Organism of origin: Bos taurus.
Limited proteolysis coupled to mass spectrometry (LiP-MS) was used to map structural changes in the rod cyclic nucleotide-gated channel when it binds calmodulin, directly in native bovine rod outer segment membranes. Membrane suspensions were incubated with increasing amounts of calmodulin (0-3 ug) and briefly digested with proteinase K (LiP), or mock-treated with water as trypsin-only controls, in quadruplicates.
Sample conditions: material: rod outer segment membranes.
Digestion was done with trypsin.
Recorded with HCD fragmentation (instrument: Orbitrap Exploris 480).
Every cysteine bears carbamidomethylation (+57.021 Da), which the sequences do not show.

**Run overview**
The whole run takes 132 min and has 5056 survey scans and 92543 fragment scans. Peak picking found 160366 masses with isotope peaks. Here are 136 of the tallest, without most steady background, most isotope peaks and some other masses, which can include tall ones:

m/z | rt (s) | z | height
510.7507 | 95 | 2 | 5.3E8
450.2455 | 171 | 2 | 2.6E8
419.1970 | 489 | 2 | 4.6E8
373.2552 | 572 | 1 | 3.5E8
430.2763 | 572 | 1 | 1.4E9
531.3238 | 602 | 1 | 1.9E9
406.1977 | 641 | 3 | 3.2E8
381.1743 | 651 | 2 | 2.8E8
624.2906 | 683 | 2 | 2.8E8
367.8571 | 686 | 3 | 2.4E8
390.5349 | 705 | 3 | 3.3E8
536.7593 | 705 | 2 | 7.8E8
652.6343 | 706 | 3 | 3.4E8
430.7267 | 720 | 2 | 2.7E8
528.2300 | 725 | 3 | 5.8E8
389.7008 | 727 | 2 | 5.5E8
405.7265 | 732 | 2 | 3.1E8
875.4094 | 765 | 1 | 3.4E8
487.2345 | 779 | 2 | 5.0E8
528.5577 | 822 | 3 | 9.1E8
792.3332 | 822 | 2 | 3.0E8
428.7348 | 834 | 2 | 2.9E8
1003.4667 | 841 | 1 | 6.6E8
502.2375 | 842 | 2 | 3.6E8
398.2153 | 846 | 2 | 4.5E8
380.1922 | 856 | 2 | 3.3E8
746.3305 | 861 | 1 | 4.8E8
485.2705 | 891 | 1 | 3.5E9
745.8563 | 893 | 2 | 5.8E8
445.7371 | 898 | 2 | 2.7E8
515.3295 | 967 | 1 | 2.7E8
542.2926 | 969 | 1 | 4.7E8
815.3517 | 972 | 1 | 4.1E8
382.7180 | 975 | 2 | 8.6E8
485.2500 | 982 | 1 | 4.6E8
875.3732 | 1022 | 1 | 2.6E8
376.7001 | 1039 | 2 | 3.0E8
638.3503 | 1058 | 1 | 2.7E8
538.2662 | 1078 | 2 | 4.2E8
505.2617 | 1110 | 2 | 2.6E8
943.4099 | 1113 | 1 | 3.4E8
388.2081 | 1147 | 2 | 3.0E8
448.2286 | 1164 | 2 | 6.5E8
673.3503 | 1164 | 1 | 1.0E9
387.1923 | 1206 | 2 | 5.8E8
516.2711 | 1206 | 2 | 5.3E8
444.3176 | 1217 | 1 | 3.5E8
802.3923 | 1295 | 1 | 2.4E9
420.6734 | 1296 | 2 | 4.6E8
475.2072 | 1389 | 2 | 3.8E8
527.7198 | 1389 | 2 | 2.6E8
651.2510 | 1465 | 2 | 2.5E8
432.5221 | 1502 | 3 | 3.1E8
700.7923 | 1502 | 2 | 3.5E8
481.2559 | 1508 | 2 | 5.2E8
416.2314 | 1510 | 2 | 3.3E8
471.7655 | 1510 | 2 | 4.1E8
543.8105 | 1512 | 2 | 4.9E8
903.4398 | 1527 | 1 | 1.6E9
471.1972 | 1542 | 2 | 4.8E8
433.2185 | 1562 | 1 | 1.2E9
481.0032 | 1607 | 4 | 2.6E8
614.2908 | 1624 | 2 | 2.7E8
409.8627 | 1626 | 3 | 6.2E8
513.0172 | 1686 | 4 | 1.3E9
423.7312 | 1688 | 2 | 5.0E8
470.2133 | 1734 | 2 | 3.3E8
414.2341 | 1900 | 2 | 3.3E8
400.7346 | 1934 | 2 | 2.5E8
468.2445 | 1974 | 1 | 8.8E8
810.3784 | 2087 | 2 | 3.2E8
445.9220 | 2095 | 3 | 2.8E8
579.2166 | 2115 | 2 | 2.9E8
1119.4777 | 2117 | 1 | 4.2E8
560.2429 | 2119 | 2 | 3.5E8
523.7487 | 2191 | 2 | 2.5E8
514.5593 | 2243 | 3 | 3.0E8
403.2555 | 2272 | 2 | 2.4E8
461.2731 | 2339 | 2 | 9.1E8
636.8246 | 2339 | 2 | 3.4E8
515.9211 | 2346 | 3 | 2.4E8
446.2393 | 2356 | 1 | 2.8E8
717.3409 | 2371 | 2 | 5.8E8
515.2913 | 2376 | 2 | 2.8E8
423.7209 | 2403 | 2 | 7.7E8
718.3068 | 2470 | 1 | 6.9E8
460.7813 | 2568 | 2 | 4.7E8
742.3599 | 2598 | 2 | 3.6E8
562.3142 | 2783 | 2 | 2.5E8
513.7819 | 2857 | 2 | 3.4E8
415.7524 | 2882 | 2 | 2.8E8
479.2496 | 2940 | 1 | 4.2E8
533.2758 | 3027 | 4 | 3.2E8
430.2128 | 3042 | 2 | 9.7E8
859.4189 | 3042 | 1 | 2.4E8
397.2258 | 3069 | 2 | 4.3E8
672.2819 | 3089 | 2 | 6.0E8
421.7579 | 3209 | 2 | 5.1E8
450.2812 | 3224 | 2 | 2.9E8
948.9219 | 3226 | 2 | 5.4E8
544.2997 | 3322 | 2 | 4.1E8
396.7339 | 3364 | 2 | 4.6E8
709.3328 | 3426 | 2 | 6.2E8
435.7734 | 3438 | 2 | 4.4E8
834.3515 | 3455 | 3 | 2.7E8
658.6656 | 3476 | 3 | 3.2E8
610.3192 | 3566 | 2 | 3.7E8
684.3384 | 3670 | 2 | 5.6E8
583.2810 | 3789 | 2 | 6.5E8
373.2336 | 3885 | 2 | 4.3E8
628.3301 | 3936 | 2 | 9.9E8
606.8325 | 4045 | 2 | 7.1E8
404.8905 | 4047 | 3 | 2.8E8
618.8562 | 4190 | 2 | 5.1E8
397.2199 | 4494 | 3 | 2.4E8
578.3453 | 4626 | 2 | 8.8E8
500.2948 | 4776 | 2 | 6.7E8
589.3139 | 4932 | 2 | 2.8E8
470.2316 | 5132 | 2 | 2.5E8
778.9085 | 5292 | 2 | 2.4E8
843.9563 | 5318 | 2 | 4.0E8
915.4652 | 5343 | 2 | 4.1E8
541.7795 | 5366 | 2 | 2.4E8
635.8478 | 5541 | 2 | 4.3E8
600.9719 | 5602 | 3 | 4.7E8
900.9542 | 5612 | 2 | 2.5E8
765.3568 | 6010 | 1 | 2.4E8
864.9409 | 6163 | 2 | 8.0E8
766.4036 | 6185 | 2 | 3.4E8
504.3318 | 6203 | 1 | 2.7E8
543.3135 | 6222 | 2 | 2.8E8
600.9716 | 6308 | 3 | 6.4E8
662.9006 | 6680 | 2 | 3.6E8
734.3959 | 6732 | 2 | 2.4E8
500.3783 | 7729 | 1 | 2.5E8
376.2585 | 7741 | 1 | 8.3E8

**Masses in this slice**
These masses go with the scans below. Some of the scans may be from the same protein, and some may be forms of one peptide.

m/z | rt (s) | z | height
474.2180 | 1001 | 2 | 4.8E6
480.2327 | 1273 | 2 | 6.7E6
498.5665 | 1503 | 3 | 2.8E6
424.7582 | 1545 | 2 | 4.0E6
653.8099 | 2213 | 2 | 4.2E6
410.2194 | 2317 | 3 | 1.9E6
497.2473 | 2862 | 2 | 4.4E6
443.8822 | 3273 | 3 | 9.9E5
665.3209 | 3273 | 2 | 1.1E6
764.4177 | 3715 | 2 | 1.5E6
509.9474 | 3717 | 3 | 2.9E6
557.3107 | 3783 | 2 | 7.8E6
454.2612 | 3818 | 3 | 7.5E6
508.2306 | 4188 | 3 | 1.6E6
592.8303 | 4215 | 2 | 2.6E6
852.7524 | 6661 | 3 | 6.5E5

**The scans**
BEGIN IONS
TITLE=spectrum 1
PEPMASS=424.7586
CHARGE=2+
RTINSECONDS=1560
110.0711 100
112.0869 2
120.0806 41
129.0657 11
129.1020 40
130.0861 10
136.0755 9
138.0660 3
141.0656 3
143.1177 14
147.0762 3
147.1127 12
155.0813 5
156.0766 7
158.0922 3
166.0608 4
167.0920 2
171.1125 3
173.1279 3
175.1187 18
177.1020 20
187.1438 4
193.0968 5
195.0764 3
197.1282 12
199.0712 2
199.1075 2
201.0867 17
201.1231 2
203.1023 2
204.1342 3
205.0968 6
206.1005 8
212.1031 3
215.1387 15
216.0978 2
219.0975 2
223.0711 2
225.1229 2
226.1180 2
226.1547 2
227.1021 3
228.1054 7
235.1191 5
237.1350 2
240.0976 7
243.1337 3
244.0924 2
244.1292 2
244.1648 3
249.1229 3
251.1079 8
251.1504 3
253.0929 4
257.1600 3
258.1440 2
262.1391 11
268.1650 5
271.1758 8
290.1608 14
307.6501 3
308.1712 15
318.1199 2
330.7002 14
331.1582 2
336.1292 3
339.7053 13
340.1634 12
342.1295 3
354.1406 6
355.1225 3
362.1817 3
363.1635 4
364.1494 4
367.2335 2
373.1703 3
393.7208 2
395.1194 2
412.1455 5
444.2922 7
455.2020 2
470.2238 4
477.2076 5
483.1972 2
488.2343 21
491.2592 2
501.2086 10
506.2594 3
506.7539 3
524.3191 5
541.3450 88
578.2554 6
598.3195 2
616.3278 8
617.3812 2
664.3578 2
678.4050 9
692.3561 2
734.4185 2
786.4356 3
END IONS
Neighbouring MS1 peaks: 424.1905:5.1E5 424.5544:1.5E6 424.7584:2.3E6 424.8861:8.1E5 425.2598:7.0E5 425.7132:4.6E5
What it could be:
- AVHPGIVR: highly likely
Peak assignments:
- 110.0711: H immonium
- 112.0869: R-17 immonium
- 143.1177: a_2
- 158.0922: y_1-17
- 171.1125: b_2
- 175.1187: y_1
- 257.1600: y_2-17
- 268.1650: int(PGI)
- 271.1758: y_5^2
- 290.1608: b_3-18
- 308.1712: b_3
- 339.7053: y_6^2
- 367.2335: int(PGIV)
- 444.2922: y_4
- 524.3191: y_5-17
- 541.3450: y_5
- 678.4050: y_6

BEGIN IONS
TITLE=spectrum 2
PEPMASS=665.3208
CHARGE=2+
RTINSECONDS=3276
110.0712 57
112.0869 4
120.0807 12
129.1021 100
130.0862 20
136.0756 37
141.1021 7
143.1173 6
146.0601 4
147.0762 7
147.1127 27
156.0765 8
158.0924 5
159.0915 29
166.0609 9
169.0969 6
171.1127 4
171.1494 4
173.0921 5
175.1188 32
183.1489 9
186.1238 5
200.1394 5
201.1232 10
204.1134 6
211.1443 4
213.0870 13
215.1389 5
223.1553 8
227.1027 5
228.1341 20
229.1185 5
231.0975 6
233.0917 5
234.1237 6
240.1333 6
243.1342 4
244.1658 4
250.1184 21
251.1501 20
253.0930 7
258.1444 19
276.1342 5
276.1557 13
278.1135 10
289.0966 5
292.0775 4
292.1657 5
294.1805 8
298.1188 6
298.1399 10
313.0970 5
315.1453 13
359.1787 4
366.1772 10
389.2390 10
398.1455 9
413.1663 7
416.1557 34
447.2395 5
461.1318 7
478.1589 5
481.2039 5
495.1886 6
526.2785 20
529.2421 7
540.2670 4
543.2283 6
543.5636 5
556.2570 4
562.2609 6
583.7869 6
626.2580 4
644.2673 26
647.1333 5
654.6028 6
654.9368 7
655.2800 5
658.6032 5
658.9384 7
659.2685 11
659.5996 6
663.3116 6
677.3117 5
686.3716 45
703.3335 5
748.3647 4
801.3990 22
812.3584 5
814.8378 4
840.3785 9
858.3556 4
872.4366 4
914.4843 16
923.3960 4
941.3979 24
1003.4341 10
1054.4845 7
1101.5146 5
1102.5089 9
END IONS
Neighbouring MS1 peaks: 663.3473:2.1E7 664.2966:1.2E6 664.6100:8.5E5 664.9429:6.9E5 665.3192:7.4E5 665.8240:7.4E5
What it could be:
- YDHLDPAEIEK: almost certain
Peak assignments:
- 110.0712: H immonium
- 129.1021: y_1-18
- 130.0862: y_1-17
- 136.0756: Y immonium
- 147.1127: y_1
- 258.1444: y_2-18
- 276.1557: y_2
- 298.1399: int(PAE)
- 366.1772: int(DHL)
- 389.2390: y_3
- 398.1455: b_3-18
- 413.1663: int(DPAE)
- 416.1557: b_3
- 481.2039: int(DHLD)
- 526.2785: y_9^2
- 529.2421: b_4
- 540.2670: int(PAEIE)
- 583.7869: y_10^2
- 626.2580: b_5-18
- 644.2673: b_5
- 686.3716: y_6
- 801.3990: y_7
- 812.3584: b_7
- 914.4843: y_8
- 923.3960: b_8-18
- 941.3979: b_8
- 1054.4845: b_9

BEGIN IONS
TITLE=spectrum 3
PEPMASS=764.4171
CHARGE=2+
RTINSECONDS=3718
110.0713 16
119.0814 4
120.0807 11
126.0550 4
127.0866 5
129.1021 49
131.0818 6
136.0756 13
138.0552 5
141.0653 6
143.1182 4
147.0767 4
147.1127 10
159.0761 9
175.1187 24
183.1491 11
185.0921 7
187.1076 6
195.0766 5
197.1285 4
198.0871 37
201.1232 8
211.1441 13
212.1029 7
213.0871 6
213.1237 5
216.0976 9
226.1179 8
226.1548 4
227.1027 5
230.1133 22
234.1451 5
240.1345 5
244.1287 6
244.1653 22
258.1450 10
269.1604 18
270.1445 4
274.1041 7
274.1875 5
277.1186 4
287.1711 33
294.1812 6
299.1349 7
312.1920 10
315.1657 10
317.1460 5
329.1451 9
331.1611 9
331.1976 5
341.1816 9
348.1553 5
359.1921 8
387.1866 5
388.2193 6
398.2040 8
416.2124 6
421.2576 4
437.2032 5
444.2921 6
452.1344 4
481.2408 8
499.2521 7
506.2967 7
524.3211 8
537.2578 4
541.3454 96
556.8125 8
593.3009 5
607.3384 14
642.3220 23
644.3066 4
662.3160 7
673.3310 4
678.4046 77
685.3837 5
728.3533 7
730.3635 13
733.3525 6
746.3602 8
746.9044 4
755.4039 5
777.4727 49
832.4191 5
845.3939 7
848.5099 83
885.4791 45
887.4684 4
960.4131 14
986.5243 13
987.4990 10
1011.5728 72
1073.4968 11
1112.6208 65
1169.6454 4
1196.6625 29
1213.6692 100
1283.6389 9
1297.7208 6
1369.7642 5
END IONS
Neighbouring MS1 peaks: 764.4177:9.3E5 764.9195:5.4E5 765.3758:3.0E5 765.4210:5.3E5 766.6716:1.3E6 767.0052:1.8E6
Relative to scan 1, this peptide measures about 679.32 Da heavier. Recurring here: scan 1's y_1, y_4, y_5 and y_6.
What it could be:
- GTGVTTYAVHPGIVR: almost certain
Peak assignments:
- 110.0713: H immonium
- 131.0818: a_2
- 136.0756: Y immonium
- 141.0653: b_2-18
- 159.0761: b_2
- 175.1187: y_1
- 198.0871: b_3-18
- 201.1232: int(VT)
- 216.0976: b_3
- 240.1345: int(TGV-18)
- 258.1450: int(TGV)
- 274.1875: y_2
- 287.1711: a_4
- 315.1657: b_4
- 359.1921: int(TGVT)
- 388.2193: a_5
- 398.2040: b_5-18
- 416.2124: b_5
- 437.2032: int(TTYA)
- 444.2921: y_4
- 499.2521: b_6-18
- 524.3211: y_5-17
- 541.3454: y_5
- 556.8125: y_10^2
- 607.3384: y_11^2
- 662.3160: b_7-18
- 678.4046: y_6
- 685.3837: y_13^2
- 733.3525: b_8-18
- 777.4727: y_7
- 832.4191: b_9-18
- 848.5099: y_8
- 1011.5728: y_9
- 1112.6208: y_10
- 1213.6692: y_11
- 1369.7642: y_13

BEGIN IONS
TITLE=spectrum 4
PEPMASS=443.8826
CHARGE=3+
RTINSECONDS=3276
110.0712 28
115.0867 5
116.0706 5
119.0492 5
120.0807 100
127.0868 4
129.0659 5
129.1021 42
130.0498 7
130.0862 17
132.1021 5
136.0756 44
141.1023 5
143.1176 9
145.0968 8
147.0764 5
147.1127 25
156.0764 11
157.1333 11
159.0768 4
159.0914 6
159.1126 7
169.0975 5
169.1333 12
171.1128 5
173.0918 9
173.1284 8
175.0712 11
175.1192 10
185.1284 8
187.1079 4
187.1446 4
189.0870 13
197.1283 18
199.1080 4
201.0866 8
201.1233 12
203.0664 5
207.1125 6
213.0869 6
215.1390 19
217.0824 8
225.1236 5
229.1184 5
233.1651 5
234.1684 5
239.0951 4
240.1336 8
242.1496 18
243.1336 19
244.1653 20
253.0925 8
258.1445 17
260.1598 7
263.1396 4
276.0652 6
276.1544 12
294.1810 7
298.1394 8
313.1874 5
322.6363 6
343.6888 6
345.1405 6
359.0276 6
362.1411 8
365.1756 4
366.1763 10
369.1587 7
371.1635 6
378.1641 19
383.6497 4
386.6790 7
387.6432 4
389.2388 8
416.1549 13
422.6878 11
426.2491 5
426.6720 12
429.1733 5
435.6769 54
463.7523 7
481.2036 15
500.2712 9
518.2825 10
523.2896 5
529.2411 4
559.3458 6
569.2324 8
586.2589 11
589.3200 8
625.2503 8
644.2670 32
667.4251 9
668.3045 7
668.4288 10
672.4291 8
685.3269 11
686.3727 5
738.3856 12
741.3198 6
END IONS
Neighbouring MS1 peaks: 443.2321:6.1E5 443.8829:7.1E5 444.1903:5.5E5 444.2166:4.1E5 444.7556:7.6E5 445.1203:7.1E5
Same neutral mass as scan 2, in a different charge state and at about the same time. The peaks in common include scan 2's b_3, b_4, b_5, y_1, y_2, y_3 and y_6.
What it could be:
- YDHLDPAEIEK: almost certain
Peak assignments:
- 110.0712: H immonium
- 129.1021: y_1-18
- 130.0862: y_1-17
- 136.0756: Y immonium
- 147.1127: y_1
- 258.1445: y_2-18
- 276.1544: y_2
- 298.1394: int(PAE)
- 322.6363: b_5^2
- 343.6888: y_6^2
- 366.1763: int(DHL)
- 371.1635: b_6^2
- 389.2388: y_3
- 416.1549: b_3
- 481.2036: int(DHLD)
- 500.2712: y_4-18
- 518.2825: y_4
- 529.2411: b_4
- 589.3200: y_5
- 644.2670: b_5
- 686.3727: y_6
- 741.3198: b_6

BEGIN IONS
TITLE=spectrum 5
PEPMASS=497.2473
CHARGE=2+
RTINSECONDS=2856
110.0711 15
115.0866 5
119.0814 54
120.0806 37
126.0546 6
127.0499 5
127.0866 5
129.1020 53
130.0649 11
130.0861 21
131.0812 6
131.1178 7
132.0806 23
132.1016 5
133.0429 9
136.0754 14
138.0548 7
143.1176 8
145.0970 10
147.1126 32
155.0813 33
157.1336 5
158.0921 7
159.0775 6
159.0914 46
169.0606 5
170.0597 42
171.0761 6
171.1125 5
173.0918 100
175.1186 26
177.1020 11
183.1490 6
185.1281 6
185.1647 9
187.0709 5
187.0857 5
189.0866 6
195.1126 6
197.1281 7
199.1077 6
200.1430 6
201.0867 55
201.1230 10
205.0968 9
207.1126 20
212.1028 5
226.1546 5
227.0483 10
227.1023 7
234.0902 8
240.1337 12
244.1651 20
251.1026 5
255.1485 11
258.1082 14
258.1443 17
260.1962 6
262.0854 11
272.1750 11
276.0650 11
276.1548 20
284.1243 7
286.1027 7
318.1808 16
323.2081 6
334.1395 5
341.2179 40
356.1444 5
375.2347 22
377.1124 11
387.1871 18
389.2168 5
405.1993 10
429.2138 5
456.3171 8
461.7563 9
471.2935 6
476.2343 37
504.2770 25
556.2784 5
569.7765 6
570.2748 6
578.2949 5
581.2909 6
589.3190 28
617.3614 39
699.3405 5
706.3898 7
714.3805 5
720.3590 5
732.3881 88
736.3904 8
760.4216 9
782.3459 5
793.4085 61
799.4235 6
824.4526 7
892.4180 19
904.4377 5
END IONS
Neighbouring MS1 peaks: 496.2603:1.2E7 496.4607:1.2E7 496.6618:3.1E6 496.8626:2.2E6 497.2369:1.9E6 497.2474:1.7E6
What it could be:
- AEGFLAEEK: almost certain
Peak assignments:
- 120.0806: F immonium
- 129.1020: y_1-18
- 130.0861: y_1-17
- 147.1126: y_1
- 173.0918: a_2
- 201.0867: b_2
- 258.1082: b_3
- 258.1443: y_2-18
- 276.1548: y_2
- 318.1808: int(GFL)
- 334.1395: int(EGF)
- 387.1871: y_3-18
- 389.2168: int(GFLA)
- 405.1993: y_3
- 476.2343: y_4
- 589.3190: y_5
- 736.3904: y_6
- 793.4085: y_7
- 904.4377: y_8-18

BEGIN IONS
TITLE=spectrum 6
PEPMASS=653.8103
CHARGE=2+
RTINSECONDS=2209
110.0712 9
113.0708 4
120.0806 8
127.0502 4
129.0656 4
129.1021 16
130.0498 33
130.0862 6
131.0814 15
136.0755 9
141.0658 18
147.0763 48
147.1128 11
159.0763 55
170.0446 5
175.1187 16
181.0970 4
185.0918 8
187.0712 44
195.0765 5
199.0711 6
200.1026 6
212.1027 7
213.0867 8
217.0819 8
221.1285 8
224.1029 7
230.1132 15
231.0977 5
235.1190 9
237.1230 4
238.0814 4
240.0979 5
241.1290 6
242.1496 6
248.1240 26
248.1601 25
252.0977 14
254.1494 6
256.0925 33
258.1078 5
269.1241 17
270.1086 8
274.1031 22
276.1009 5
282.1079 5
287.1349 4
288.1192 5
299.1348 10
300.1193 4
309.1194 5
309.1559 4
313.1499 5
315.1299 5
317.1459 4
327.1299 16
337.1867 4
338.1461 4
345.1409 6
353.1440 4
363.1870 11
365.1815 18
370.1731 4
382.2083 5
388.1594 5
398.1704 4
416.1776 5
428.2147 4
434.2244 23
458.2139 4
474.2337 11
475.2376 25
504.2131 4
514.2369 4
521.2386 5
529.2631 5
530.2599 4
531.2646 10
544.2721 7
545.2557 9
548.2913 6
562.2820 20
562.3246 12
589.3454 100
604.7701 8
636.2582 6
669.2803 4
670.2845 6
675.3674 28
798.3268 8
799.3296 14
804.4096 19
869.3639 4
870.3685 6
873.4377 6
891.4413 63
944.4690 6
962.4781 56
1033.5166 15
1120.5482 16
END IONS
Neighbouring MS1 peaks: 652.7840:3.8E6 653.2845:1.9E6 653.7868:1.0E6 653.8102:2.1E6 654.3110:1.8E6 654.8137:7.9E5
What it could be:
- GESAASEIQADTK: almost certain
Peak assignments:
- 129.1021: y_1-18
- 130.0862: y_1-17
- 147.1128: y_1
- 159.0763: a_2
- 187.0712: b_2
- 199.0711: int(ES-18)
- 200.1026: int(QA)
- 212.1027: int(SAA-18)
- 217.0819: int(ES)
- 230.1132: int(SAA)
- 242.1496: int(IQ)
- 248.1601: y_2
- 256.0925: b_3-18
- 270.1086: int(ESA-18)
- 274.1031: b_3
- 288.1192: int(ESA)
- 315.1299: int(QAD)
- 317.1459: a_4
- 327.1299: b_4-18
- 345.1409: b_4
- 363.1870: y_3
- 398.1704: b_5-18
- 416.1776: b_5
- 428.2147: int(IQAD)
- 434.2244: y_4
- 544.2721: y_5-18
- 545.2557: y_5-17
- 562.2820: y_5
- 675.3674: y_6
- 804.4096: y_7
- 873.4377: y_8-18
- 891.4413: y_8
- 944.4690: y_9-18
- 962.4781: y_9
- 1033.5166: y_10
- 1120.5482: y_11

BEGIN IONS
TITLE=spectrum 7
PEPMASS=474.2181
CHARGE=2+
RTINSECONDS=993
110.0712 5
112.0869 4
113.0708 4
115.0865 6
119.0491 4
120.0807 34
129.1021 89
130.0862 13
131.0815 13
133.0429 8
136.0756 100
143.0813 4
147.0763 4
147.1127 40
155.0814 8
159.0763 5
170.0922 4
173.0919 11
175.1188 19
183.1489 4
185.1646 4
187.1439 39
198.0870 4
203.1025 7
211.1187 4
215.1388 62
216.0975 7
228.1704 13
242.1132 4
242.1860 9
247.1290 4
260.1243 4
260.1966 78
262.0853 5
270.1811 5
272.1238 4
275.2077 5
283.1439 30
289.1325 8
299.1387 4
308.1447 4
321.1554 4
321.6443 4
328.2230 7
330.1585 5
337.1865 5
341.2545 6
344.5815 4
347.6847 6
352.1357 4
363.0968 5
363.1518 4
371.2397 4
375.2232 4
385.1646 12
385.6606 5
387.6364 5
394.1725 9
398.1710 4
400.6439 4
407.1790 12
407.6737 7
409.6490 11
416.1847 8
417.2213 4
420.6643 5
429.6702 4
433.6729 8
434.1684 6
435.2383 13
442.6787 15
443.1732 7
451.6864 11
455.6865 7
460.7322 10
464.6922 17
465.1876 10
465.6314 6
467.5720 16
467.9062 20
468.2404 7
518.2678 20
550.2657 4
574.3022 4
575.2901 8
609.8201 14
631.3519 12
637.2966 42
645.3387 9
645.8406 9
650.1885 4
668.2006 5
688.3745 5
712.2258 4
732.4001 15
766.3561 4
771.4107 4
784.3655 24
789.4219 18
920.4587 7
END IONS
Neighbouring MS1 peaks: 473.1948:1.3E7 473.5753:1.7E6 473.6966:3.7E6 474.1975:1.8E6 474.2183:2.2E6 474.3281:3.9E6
What it could be:
- YFSDCKK: almost certain
Peak assignments:
- 120.0807: F immonium
- 129.1021: y_1-18
- 130.0862: y_1-17
- 133.0429: C(cam) immonium
- 136.0756: Y immonium
- 147.1127: y_1
- 275.2077: y_2
- 283.1439: a_2
- 363.0968: int(SDC)
- 398.1710: b_3
- 435.2383: y_3
- 550.2657: y_4
- 637.2966: y_5
- 766.3561: y_6-18
- 784.3655: y_6

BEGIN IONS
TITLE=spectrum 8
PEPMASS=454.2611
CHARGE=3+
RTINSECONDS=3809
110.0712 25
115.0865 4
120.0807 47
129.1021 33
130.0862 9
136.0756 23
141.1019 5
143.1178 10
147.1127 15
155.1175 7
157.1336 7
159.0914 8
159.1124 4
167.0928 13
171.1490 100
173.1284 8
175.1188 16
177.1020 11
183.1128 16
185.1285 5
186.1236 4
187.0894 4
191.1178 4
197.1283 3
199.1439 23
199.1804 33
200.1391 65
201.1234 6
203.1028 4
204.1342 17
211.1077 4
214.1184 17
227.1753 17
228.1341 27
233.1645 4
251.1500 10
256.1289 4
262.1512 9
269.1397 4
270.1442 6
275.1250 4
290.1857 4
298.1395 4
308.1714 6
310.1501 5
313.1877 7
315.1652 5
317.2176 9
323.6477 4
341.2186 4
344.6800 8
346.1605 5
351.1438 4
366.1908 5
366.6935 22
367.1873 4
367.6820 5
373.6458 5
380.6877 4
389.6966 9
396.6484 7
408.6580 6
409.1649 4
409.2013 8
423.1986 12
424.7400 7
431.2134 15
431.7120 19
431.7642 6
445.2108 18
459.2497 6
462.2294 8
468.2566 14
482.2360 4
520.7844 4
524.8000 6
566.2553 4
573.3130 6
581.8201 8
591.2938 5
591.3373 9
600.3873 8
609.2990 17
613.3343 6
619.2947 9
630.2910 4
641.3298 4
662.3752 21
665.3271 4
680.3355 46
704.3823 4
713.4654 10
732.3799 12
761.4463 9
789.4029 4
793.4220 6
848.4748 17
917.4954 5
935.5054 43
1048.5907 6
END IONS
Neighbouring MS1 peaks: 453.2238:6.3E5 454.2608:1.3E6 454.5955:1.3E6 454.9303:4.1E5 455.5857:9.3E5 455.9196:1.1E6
What it could be:
- VVNLSSVAHHLGK: almost certain
Peak assignments:
- 110.0712: H immonium
- 129.1021: y_1-18
- 130.0862: y_1-17
- 147.1127: y_1
- 159.1124: y_3^2
- 171.1490: a_2
- 186.1236: y_2-18
- 199.1439: b_2
- 204.1342: y_2
- 308.1714: int(VAH)
- 313.1877: b_3
- 315.1652: int(NLS)
- 317.2176: y_3
- 346.1605: int(AHH)
- 424.7400: y_8^2
- 459.2497: y_9-18^2
- 468.2566: y_9^2
- 524.8000: y_10^2
- 581.8201: y_11^2
- 591.3373: y_5
- 662.3752: y_6
- 761.4463: y_7
- 848.4748: y_8
- 917.4954: y_9-18
- 935.5054: y_9
- 1048.5907: y_10

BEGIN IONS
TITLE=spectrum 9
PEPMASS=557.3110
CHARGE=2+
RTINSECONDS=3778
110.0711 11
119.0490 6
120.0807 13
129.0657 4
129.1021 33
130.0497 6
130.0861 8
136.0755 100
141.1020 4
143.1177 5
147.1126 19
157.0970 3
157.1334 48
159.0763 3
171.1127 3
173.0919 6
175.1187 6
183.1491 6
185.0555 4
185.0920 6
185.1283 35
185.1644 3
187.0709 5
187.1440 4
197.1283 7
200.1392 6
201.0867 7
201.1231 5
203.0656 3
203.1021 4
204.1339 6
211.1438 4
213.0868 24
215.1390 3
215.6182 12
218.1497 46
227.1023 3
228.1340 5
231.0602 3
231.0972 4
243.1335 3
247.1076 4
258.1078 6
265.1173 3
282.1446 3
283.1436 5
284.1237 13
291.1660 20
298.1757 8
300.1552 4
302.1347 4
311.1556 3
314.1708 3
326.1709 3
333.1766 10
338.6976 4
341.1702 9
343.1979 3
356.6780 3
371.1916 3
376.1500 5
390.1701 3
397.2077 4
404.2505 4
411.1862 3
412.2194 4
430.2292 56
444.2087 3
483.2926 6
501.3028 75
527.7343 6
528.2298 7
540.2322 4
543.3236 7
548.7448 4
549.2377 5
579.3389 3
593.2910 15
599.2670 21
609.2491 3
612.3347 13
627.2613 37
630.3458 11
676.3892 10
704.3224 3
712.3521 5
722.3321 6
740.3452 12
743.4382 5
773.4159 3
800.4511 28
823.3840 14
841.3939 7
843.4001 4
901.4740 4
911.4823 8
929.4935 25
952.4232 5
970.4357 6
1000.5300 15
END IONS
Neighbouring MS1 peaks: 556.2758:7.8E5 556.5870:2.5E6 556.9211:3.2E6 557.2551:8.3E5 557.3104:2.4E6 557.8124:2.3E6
What it could be:
- LAEGLEPLSGK: almost certain
Peak assignments:
- 129.1021: y_1-18
- 130.0861: y_1-17
- 147.1126: y_1
- 157.1334: a_2
- 185.1283: b_2
- 204.1339: y_2
- 258.1078: int(AEG)
- 282.1446: int(EGL-18)
- 291.1660: y_3
- 298.1757: int(PLS)
- 300.1552: int(EGL)
- 314.1708: b_3
- 343.1979: a_4
- 371.1916: b_4
- 397.2077: int(GLEP)
- 404.2505: y_4
- 483.2926: y_5-18
- 501.3028: y_5
- 612.3347: y_6-18
- 630.3458: y_6
- 800.4511: y_8
- 911.4823: y_9-18
- 929.4935: y_9
- 1000.5300: y_10

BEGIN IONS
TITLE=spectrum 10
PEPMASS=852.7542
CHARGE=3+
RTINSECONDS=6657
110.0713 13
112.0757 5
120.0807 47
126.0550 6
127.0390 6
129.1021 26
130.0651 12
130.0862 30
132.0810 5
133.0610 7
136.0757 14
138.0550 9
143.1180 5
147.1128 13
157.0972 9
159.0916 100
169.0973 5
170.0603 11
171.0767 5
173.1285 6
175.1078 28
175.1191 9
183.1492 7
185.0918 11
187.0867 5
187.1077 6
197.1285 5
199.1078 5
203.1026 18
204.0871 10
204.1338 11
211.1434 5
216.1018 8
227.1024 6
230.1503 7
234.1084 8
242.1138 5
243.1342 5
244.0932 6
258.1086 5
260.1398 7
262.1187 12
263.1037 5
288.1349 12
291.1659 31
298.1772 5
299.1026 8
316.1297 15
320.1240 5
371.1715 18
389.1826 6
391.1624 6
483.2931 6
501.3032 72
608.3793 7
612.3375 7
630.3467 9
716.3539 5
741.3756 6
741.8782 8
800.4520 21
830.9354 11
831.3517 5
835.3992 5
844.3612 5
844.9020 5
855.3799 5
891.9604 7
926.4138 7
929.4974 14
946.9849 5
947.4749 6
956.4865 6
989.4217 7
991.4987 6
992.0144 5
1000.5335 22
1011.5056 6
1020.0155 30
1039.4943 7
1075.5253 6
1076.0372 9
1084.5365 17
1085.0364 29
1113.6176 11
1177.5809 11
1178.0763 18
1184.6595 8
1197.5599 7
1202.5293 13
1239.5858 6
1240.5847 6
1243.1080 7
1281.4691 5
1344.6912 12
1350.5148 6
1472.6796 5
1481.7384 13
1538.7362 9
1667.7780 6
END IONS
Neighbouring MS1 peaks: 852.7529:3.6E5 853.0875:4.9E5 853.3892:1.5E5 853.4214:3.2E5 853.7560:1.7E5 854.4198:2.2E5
Compared with scan 9, the neutral mass is about 1442.63 Da heavier. The peaks in common include that scan's y_1, y_2, y_3, y_5, y_6, y_8, y_9 and y_10.
What it could be:
- TTWEGAQTSLHCALAEGLEPLSGK: almost certain
Peak assignments:
- 110.0713: H immonium
- 129.1021: y_1-18
- 130.0862: y_1-17
- 147.1128: y_1
- 159.0916: W immonium
- 175.1078: a_2
- 183.1492: int(PL-28)
- 185.0918: b_2-18
- 187.1077: y_2-17
- 199.1078: int(EP-28)
- 203.1026: b_2
- 204.1338: y_2
- 211.1434: int(PL)
- 227.1024: int(EP)
- 243.1342: int(LE)
- 258.1086: int(EGA)
- 260.1398: int(TW-28)
- 288.1349: int(TW)
- 291.1659: y_3
- 298.1772: int(PLS)
- 316.1297: int(WE)
- 371.1715: b_3-18
- 389.1826: b_3
- 483.2931: y_5-18
- 501.3032: y_5
- 612.3375: y_6-18
- 630.3467: y_6
- 741.3756: y_14^2
- 741.8782: y_14^2 iso1
- 800.4520: y_8
- 891.9604: y_17^2
- 929.4974: y_9
- 946.9849: y_18-18^2
- 947.4749: y_18-17^2
- 991.4987: y_19^2
- 1000.5335: y_10
- 1011.5056: y_20-17^2
- 1020.0155: y_20^2
- 1076.0372: y_21-17^2
- 1084.5365: y_21^2
- 1085.0364: y_21^2 iso1
- 1113.6176: y_11
- 1177.5809: y_22^2
- 1178.0763: y_22^2 iso1
- 1184.6595: y_12
- 1344.6912: y_13
- 1481.7384: y_14

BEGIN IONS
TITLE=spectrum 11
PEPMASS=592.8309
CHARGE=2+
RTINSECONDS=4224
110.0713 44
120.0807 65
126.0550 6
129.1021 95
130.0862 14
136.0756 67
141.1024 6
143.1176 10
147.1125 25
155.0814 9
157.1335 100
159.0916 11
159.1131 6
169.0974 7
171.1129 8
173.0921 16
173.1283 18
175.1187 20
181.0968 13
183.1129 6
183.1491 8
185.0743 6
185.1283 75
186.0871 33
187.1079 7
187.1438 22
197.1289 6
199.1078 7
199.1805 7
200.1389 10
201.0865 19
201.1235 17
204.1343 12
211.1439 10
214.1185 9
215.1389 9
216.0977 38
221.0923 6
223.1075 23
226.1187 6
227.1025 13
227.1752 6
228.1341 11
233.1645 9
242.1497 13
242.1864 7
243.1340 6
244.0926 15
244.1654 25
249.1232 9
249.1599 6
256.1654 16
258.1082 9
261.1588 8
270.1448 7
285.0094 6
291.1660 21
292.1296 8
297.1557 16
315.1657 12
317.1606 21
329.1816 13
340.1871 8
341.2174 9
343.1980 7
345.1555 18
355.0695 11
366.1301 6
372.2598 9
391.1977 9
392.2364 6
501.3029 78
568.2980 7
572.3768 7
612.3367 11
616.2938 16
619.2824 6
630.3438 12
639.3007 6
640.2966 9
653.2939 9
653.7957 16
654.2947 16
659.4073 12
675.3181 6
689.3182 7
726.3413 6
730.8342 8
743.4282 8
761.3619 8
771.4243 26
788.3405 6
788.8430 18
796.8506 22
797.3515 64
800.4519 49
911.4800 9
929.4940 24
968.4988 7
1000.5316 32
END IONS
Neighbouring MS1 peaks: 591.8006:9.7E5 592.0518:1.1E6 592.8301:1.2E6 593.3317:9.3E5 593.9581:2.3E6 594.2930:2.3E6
Relative to scan 9, the neutral mass is about 71.04 Da heavier. Shared peaks include that scan's y_1, y_2, y_3, y_5, y_6, y_8, y_9 and y_10. Moved by the same mass: that scan's b_2 to 256.1654 (b_3 here).
What it could be:
- ALAEGLEPLSGK: almost certain
Peak assignments:
- 129.1021: y_1-18
- 130.0862: y_1-17
- 147.1125: y_1
- 157.1335: a_2
- 185.1283: b_2
- 187.1079: y_2-17
- 204.1343: y_2
- 256.1654: b_3
- 258.1082: int(AEG)
- 291.1660: y_3
- 340.1871: int(LEP)
- 501.3029: y_5
- 612.3367: y_6-18
- 630.3438: y_6
- 743.4282: y_7
- 800.4519: y_8
- 911.4800: y_9-18
- 929.4940: y_9
- 1000.5316: y_10

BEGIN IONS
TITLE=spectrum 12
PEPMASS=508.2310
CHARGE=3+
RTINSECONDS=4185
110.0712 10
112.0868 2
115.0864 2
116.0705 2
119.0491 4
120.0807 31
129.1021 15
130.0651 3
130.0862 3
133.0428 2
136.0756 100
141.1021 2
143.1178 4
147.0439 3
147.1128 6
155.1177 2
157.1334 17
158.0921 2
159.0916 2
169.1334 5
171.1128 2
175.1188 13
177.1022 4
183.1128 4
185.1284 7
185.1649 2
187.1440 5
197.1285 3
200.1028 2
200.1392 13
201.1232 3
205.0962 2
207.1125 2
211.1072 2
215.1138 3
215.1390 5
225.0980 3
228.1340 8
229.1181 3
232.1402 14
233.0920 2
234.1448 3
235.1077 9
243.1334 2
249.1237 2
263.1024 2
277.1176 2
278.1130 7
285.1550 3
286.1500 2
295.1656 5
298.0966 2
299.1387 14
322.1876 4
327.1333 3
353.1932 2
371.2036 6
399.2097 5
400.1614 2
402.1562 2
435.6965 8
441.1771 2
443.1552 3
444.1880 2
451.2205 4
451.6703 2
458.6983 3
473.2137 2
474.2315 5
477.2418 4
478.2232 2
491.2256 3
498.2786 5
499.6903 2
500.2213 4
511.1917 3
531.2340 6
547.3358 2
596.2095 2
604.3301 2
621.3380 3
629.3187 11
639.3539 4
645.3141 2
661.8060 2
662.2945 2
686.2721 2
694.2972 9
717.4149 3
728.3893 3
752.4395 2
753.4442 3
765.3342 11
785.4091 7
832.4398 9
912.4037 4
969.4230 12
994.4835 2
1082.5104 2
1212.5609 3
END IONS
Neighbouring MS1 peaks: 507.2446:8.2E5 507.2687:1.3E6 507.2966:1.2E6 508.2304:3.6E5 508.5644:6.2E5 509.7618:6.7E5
What it could be:
- YYNLGFAYCHSK: almost certain
Peak assignments:
- 110.0712: H immonium
- 120.0807: F immonium
- 129.1021: y_1-18
- 130.0862: y_1-17
- 133.0428: C(cam) immonium
- 136.0756: Y immonium
- 143.1178: int(LG-28)
- 147.1128: y_1
- 171.1128: int(LG)
- 177.1022: y_3-18^2
- 200.1392: int(NL-28)
- 205.0962: int(GF)
- 207.1125: int(AY-28)
- 225.0980: int(HS)
- 228.1340: int(NL)
- 234.1448: y_2
- 235.1077: int(AY)
- 278.1130: int(YN)
- 285.1550: int(NLG)
- 298.0966: int(CH)
- 299.1387: a_2
- 327.1333: b_2
- 353.1932: y_3-18
- 371.2036: y_3
- 441.1771: b_3
- 531.2340: y_4
- 694.2972: y_5
- 765.3342: y_6
- 912.4037: y_7
- 969.4230: y_8
- 1082.5104: y_9

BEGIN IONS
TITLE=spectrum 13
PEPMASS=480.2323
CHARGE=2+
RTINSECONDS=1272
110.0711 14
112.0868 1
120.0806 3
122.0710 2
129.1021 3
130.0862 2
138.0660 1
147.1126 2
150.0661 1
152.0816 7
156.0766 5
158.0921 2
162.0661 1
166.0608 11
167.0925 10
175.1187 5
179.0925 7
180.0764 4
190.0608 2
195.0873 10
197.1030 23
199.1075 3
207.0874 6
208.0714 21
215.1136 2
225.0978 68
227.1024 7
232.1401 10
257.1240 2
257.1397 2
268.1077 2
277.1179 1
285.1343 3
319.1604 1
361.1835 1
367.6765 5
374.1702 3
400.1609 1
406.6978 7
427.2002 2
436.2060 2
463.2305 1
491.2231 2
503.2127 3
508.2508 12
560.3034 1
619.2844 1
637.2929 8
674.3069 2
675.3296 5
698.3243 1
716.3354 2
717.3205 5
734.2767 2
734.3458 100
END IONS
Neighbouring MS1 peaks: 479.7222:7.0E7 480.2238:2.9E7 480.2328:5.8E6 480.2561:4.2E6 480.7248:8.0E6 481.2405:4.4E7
What it could be:
- FHDLQGDK: highly likely
Peak assignments:
- 110.0711: H immonium
- 120.0806: F immonium
- 129.1021: y_1-18
- 130.0862: y_1-17
- 147.1126: y_1
- 257.1240: b_4^2
- 257.1397: a_2
- 285.1343: b_2
- 319.1604: y_3
- 400.1609: b_3
- 406.6978: y_7^2
- 560.3034: y_5
- 675.3296: y_6
- 698.3243: b_6

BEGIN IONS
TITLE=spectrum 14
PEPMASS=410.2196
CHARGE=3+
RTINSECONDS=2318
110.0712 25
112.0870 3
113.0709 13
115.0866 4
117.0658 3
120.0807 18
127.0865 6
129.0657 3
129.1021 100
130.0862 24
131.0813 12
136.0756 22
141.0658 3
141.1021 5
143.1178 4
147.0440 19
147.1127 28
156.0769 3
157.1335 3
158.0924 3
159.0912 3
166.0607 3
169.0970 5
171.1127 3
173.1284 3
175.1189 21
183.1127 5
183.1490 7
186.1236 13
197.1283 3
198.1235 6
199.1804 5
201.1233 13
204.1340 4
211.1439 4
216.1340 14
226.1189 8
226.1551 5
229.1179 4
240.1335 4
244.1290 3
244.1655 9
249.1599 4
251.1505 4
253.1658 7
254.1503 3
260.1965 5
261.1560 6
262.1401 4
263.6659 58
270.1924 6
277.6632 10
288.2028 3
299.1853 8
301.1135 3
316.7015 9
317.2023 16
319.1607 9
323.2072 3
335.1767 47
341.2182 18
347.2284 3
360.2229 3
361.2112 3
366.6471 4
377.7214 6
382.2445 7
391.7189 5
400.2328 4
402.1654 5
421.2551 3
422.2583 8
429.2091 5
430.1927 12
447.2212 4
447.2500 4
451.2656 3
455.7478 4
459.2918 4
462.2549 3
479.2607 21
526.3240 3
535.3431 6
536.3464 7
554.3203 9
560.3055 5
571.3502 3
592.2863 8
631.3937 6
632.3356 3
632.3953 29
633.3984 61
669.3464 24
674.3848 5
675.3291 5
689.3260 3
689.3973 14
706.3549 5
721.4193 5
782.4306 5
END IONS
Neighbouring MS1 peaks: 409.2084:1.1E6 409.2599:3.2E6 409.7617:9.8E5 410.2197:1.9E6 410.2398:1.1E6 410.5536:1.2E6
Against scan 13, the neutral mass is about 269.19 Da heavier. Shared peaks include scan 13's y_1, y_3, y_5 and y_6. Shifted by that mass, divided by the ion's charge: that scan's b_2 to 554.3203 (b_4 here), b_3 to 669.3464 (b_5 here), b_4^2 to 391.7189 (b_6^2 here).
What it could be:
- IRFHDLQGDK: almost certain
Peak assignments:
- 110.0712: H immonium
- 112.0870: R-17 immonium
- 120.0807: F immonium
- 127.0865: b_2-17^2
- 129.1021: y_1-18
- 130.0862: y_1-17
- 147.1127: y_1
- 244.1290: y_2-18
- 253.1658: b_2-17
- 262.1401: y_2
- 270.1924: b_2
- 277.6632: b_4^2
- 301.1135: int(QGD)
- 319.1607: y_3
- 335.1767: b_5^2
- 391.7189: b_6^2
- 400.2328: b_3-17
- 429.2091: y_4-18
- 430.1927: y_4-17
- 447.2212: y_4
- 455.7478: b_7^2
- 526.3240: a_4
- 554.3203: b_4
- 560.3055: y_5
- 669.3464: b_5
- 675.3291: y_6
- 782.4306: b_6

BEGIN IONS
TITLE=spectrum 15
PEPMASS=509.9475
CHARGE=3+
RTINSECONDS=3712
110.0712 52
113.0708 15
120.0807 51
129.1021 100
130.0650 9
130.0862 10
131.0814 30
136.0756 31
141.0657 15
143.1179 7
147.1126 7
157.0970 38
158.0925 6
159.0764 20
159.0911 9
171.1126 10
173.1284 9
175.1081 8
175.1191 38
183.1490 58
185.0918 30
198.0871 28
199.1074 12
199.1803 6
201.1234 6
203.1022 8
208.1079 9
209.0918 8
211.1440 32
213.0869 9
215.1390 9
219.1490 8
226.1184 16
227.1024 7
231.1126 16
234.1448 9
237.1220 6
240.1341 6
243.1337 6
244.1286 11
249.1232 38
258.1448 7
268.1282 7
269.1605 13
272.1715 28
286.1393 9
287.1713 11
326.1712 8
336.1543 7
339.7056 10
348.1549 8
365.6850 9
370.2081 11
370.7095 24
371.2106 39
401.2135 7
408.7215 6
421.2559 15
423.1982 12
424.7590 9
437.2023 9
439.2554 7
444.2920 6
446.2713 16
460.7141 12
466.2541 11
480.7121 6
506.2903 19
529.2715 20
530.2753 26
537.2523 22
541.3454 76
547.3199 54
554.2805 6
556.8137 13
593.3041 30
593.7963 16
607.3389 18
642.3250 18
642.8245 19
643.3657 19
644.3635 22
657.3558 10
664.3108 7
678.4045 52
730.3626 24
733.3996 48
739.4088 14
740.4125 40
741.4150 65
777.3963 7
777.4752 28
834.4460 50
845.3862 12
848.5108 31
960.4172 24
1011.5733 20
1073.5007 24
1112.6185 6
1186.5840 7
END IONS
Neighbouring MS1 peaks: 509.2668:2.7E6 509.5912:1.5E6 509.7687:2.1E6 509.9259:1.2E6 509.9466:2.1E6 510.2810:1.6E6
The same neutral mass as scan 3, at another charge and at about the same time. Recurring here: that scan's y_5, y_6, y_7, y_8, y_9, y_10, y_10^2 and y_11^2.
What it could be:
- GTGVTTYAVHPGIVR: almost certain
Peak assignments:
- 110.0712: H immonium
- 131.0814: a_2
- 136.0756: Y immonium
- 141.0657: b_2-18
- 158.0925: y_1-17
- 159.0764: b_2
- 175.1191: y_1
- 198.0871: b_3-18
- 240.1341: int(TGV-18)
- 258.1448: int(TGV)
- 336.1543: int(TYA)
- 339.7056: y_6^2
- 424.7590: y_8^2
- 437.2023: int(TTYA)
- 444.2920: y_4
- 506.2903: y_9^2
- 541.3454: y_5
- 556.8137: y_10^2
- 607.3389: y_11^2
- 678.4045: y_6
- 777.4752: y_7
- 848.5108: y_8
- 1011.5733: y_9
- 1112.6185: y_10

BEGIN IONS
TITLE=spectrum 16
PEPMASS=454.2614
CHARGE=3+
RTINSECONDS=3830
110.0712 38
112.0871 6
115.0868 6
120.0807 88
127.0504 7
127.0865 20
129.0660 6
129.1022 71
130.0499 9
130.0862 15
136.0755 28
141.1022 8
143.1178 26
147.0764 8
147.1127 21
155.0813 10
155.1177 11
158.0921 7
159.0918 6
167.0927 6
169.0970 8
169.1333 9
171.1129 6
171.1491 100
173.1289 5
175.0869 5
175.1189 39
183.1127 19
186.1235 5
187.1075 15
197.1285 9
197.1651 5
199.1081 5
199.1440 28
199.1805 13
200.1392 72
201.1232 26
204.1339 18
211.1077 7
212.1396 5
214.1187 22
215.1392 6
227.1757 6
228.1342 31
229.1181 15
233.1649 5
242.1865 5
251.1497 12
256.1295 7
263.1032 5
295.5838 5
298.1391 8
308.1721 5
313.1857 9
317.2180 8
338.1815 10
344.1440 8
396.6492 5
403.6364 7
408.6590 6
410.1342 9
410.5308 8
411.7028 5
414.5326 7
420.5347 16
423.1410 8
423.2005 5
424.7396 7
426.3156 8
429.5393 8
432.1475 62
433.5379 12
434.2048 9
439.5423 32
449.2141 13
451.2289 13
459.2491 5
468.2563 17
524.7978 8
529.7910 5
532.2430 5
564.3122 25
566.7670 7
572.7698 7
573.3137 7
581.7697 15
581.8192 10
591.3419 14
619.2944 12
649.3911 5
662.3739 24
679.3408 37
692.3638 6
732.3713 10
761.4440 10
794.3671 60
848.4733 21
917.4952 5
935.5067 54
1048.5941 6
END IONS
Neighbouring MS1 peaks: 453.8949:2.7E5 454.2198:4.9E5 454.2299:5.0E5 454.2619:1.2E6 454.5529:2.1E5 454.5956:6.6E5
The same precursor as scan 8 and at about the same time. The peaks in common include scan 8's y_7, y_8, y_8^2, y_9, y_9^2, y_10, y_10^2 and y_11^2.
What it could be:
- VVNLSSVAHHLGK: almost certain
Peak assignments:
- 110.0712: H immonium
- 129.1022: y_1-18
- 130.0862: y_1-17
- 147.1127: y_1
- 171.1491: a_2
- 186.1235: y_2-18
- 187.1075: y_2-17
- 199.1440: b_2
- 204.1339: y_2
- 308.1721: int(VAH)
- 313.1857: b_3
- 317.2180: y_3
- 424.7396: y_8^2
- 459.2491: y_9-18^2
- 468.2563: y_9^2
- 524.7978: y_10^2
- 581.8192: y_11^2
- 591.3419: y_5
- 662.3739: y_6
- 761.4440: y_7
- 848.4733: y_8
- 917.4952: y_9-18
- 935.5067: y_9
- 1048.5941: y_10

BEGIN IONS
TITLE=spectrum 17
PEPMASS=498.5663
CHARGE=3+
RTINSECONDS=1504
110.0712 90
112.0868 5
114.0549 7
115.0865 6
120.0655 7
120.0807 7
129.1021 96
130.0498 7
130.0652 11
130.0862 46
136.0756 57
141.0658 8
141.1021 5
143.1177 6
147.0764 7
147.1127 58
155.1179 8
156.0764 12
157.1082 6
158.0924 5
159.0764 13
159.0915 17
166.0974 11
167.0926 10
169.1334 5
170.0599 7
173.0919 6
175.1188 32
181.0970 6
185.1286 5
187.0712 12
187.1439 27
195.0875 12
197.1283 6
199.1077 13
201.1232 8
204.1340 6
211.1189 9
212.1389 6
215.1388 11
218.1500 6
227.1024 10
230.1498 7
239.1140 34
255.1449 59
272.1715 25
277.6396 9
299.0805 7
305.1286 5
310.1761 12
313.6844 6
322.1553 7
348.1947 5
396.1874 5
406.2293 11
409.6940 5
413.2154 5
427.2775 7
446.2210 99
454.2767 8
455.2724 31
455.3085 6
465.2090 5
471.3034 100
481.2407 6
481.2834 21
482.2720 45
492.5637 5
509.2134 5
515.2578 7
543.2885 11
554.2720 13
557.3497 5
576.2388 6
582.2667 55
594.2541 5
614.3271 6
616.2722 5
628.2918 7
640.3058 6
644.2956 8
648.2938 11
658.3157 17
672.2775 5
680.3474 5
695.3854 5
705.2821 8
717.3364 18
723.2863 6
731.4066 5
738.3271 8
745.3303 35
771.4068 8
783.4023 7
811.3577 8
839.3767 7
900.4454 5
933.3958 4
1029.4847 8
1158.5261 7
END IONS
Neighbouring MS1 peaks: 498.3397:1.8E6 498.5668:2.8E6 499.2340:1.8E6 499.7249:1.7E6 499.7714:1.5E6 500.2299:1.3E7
What it could be:
- HTPEEEIDHTGTK: almost certain
Peak assignments:
- 110.0712: H immonium
- 129.1021: y_1-18
- 130.0862: y_1-17
- 147.1127: y_1
- 211.1189: a_2
- 230.1498: y_2-18
- 239.1140: b_2
- 406.2293: y_4
- 465.2090: b_4
- 492.5637: prec-18^3
- 543.2885: y_5
- 576.2388: b_5-18
- 594.2541: b_5
- 628.2918: y_11^2
- 640.3058: y_6-18
- 658.3157: y_6
- 705.2821: b_6-18
- 771.4068: y_7
- 900.4454: y_8
- 933.3958: b_8-18
- 1029.4847: y_9
- 1158.5261: y_10

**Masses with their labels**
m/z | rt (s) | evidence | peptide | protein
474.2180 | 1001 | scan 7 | YFSDCKK | RDH12
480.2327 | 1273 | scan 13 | FHDLQGDK | RDH12
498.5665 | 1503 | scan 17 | HTPEEEIDHTGTK | HSPA4L
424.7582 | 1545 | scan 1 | AVHPGIVR | RDH12
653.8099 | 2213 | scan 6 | GESAASEIQADTK | RDH12
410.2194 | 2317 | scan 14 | IRFHDLQGDK | RDH12
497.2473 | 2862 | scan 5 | AEGFLAEEK | RDH12
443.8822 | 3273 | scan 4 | YDHLDPAEIEK | HSPA4L
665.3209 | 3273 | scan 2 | YDHLDPAEIEK | HSPA4L
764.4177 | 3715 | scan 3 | GTGVTTYAVHPGIVR | RDH12
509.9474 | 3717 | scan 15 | GTGVTTYAVHPGIVR | RDH12
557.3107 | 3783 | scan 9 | LAEGLEPLSGK | RDH12
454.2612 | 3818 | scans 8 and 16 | VVNLSSVAHHLGK | RDH12
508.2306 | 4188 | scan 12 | YYNLGFAYCHSK | RDH12
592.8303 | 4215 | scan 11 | ALAEGLEPLSGK | RDH12
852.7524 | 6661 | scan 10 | TTWEGAQTSLHCALAEGLEPLSGK | RDH12

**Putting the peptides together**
- Scans 1, 3, 5, 6, 7, 8, 9, 10, 11, 12, 13, 14, 15 and 16: 12 peptides of Retinol dehydrogenase 12 (RDH12, P59837). These scans cover residues 76-88, 109-117, 170-204, 220-234 and 257-287 of its 316 residues.
- Scans 2, 4 and 17: 2 peptides of Heat shock 70 kDa protein 4L (HSPA4L, A0A3Q1M7L5). These scans cover residues 728-740 and 910-920 of its 1023 residues.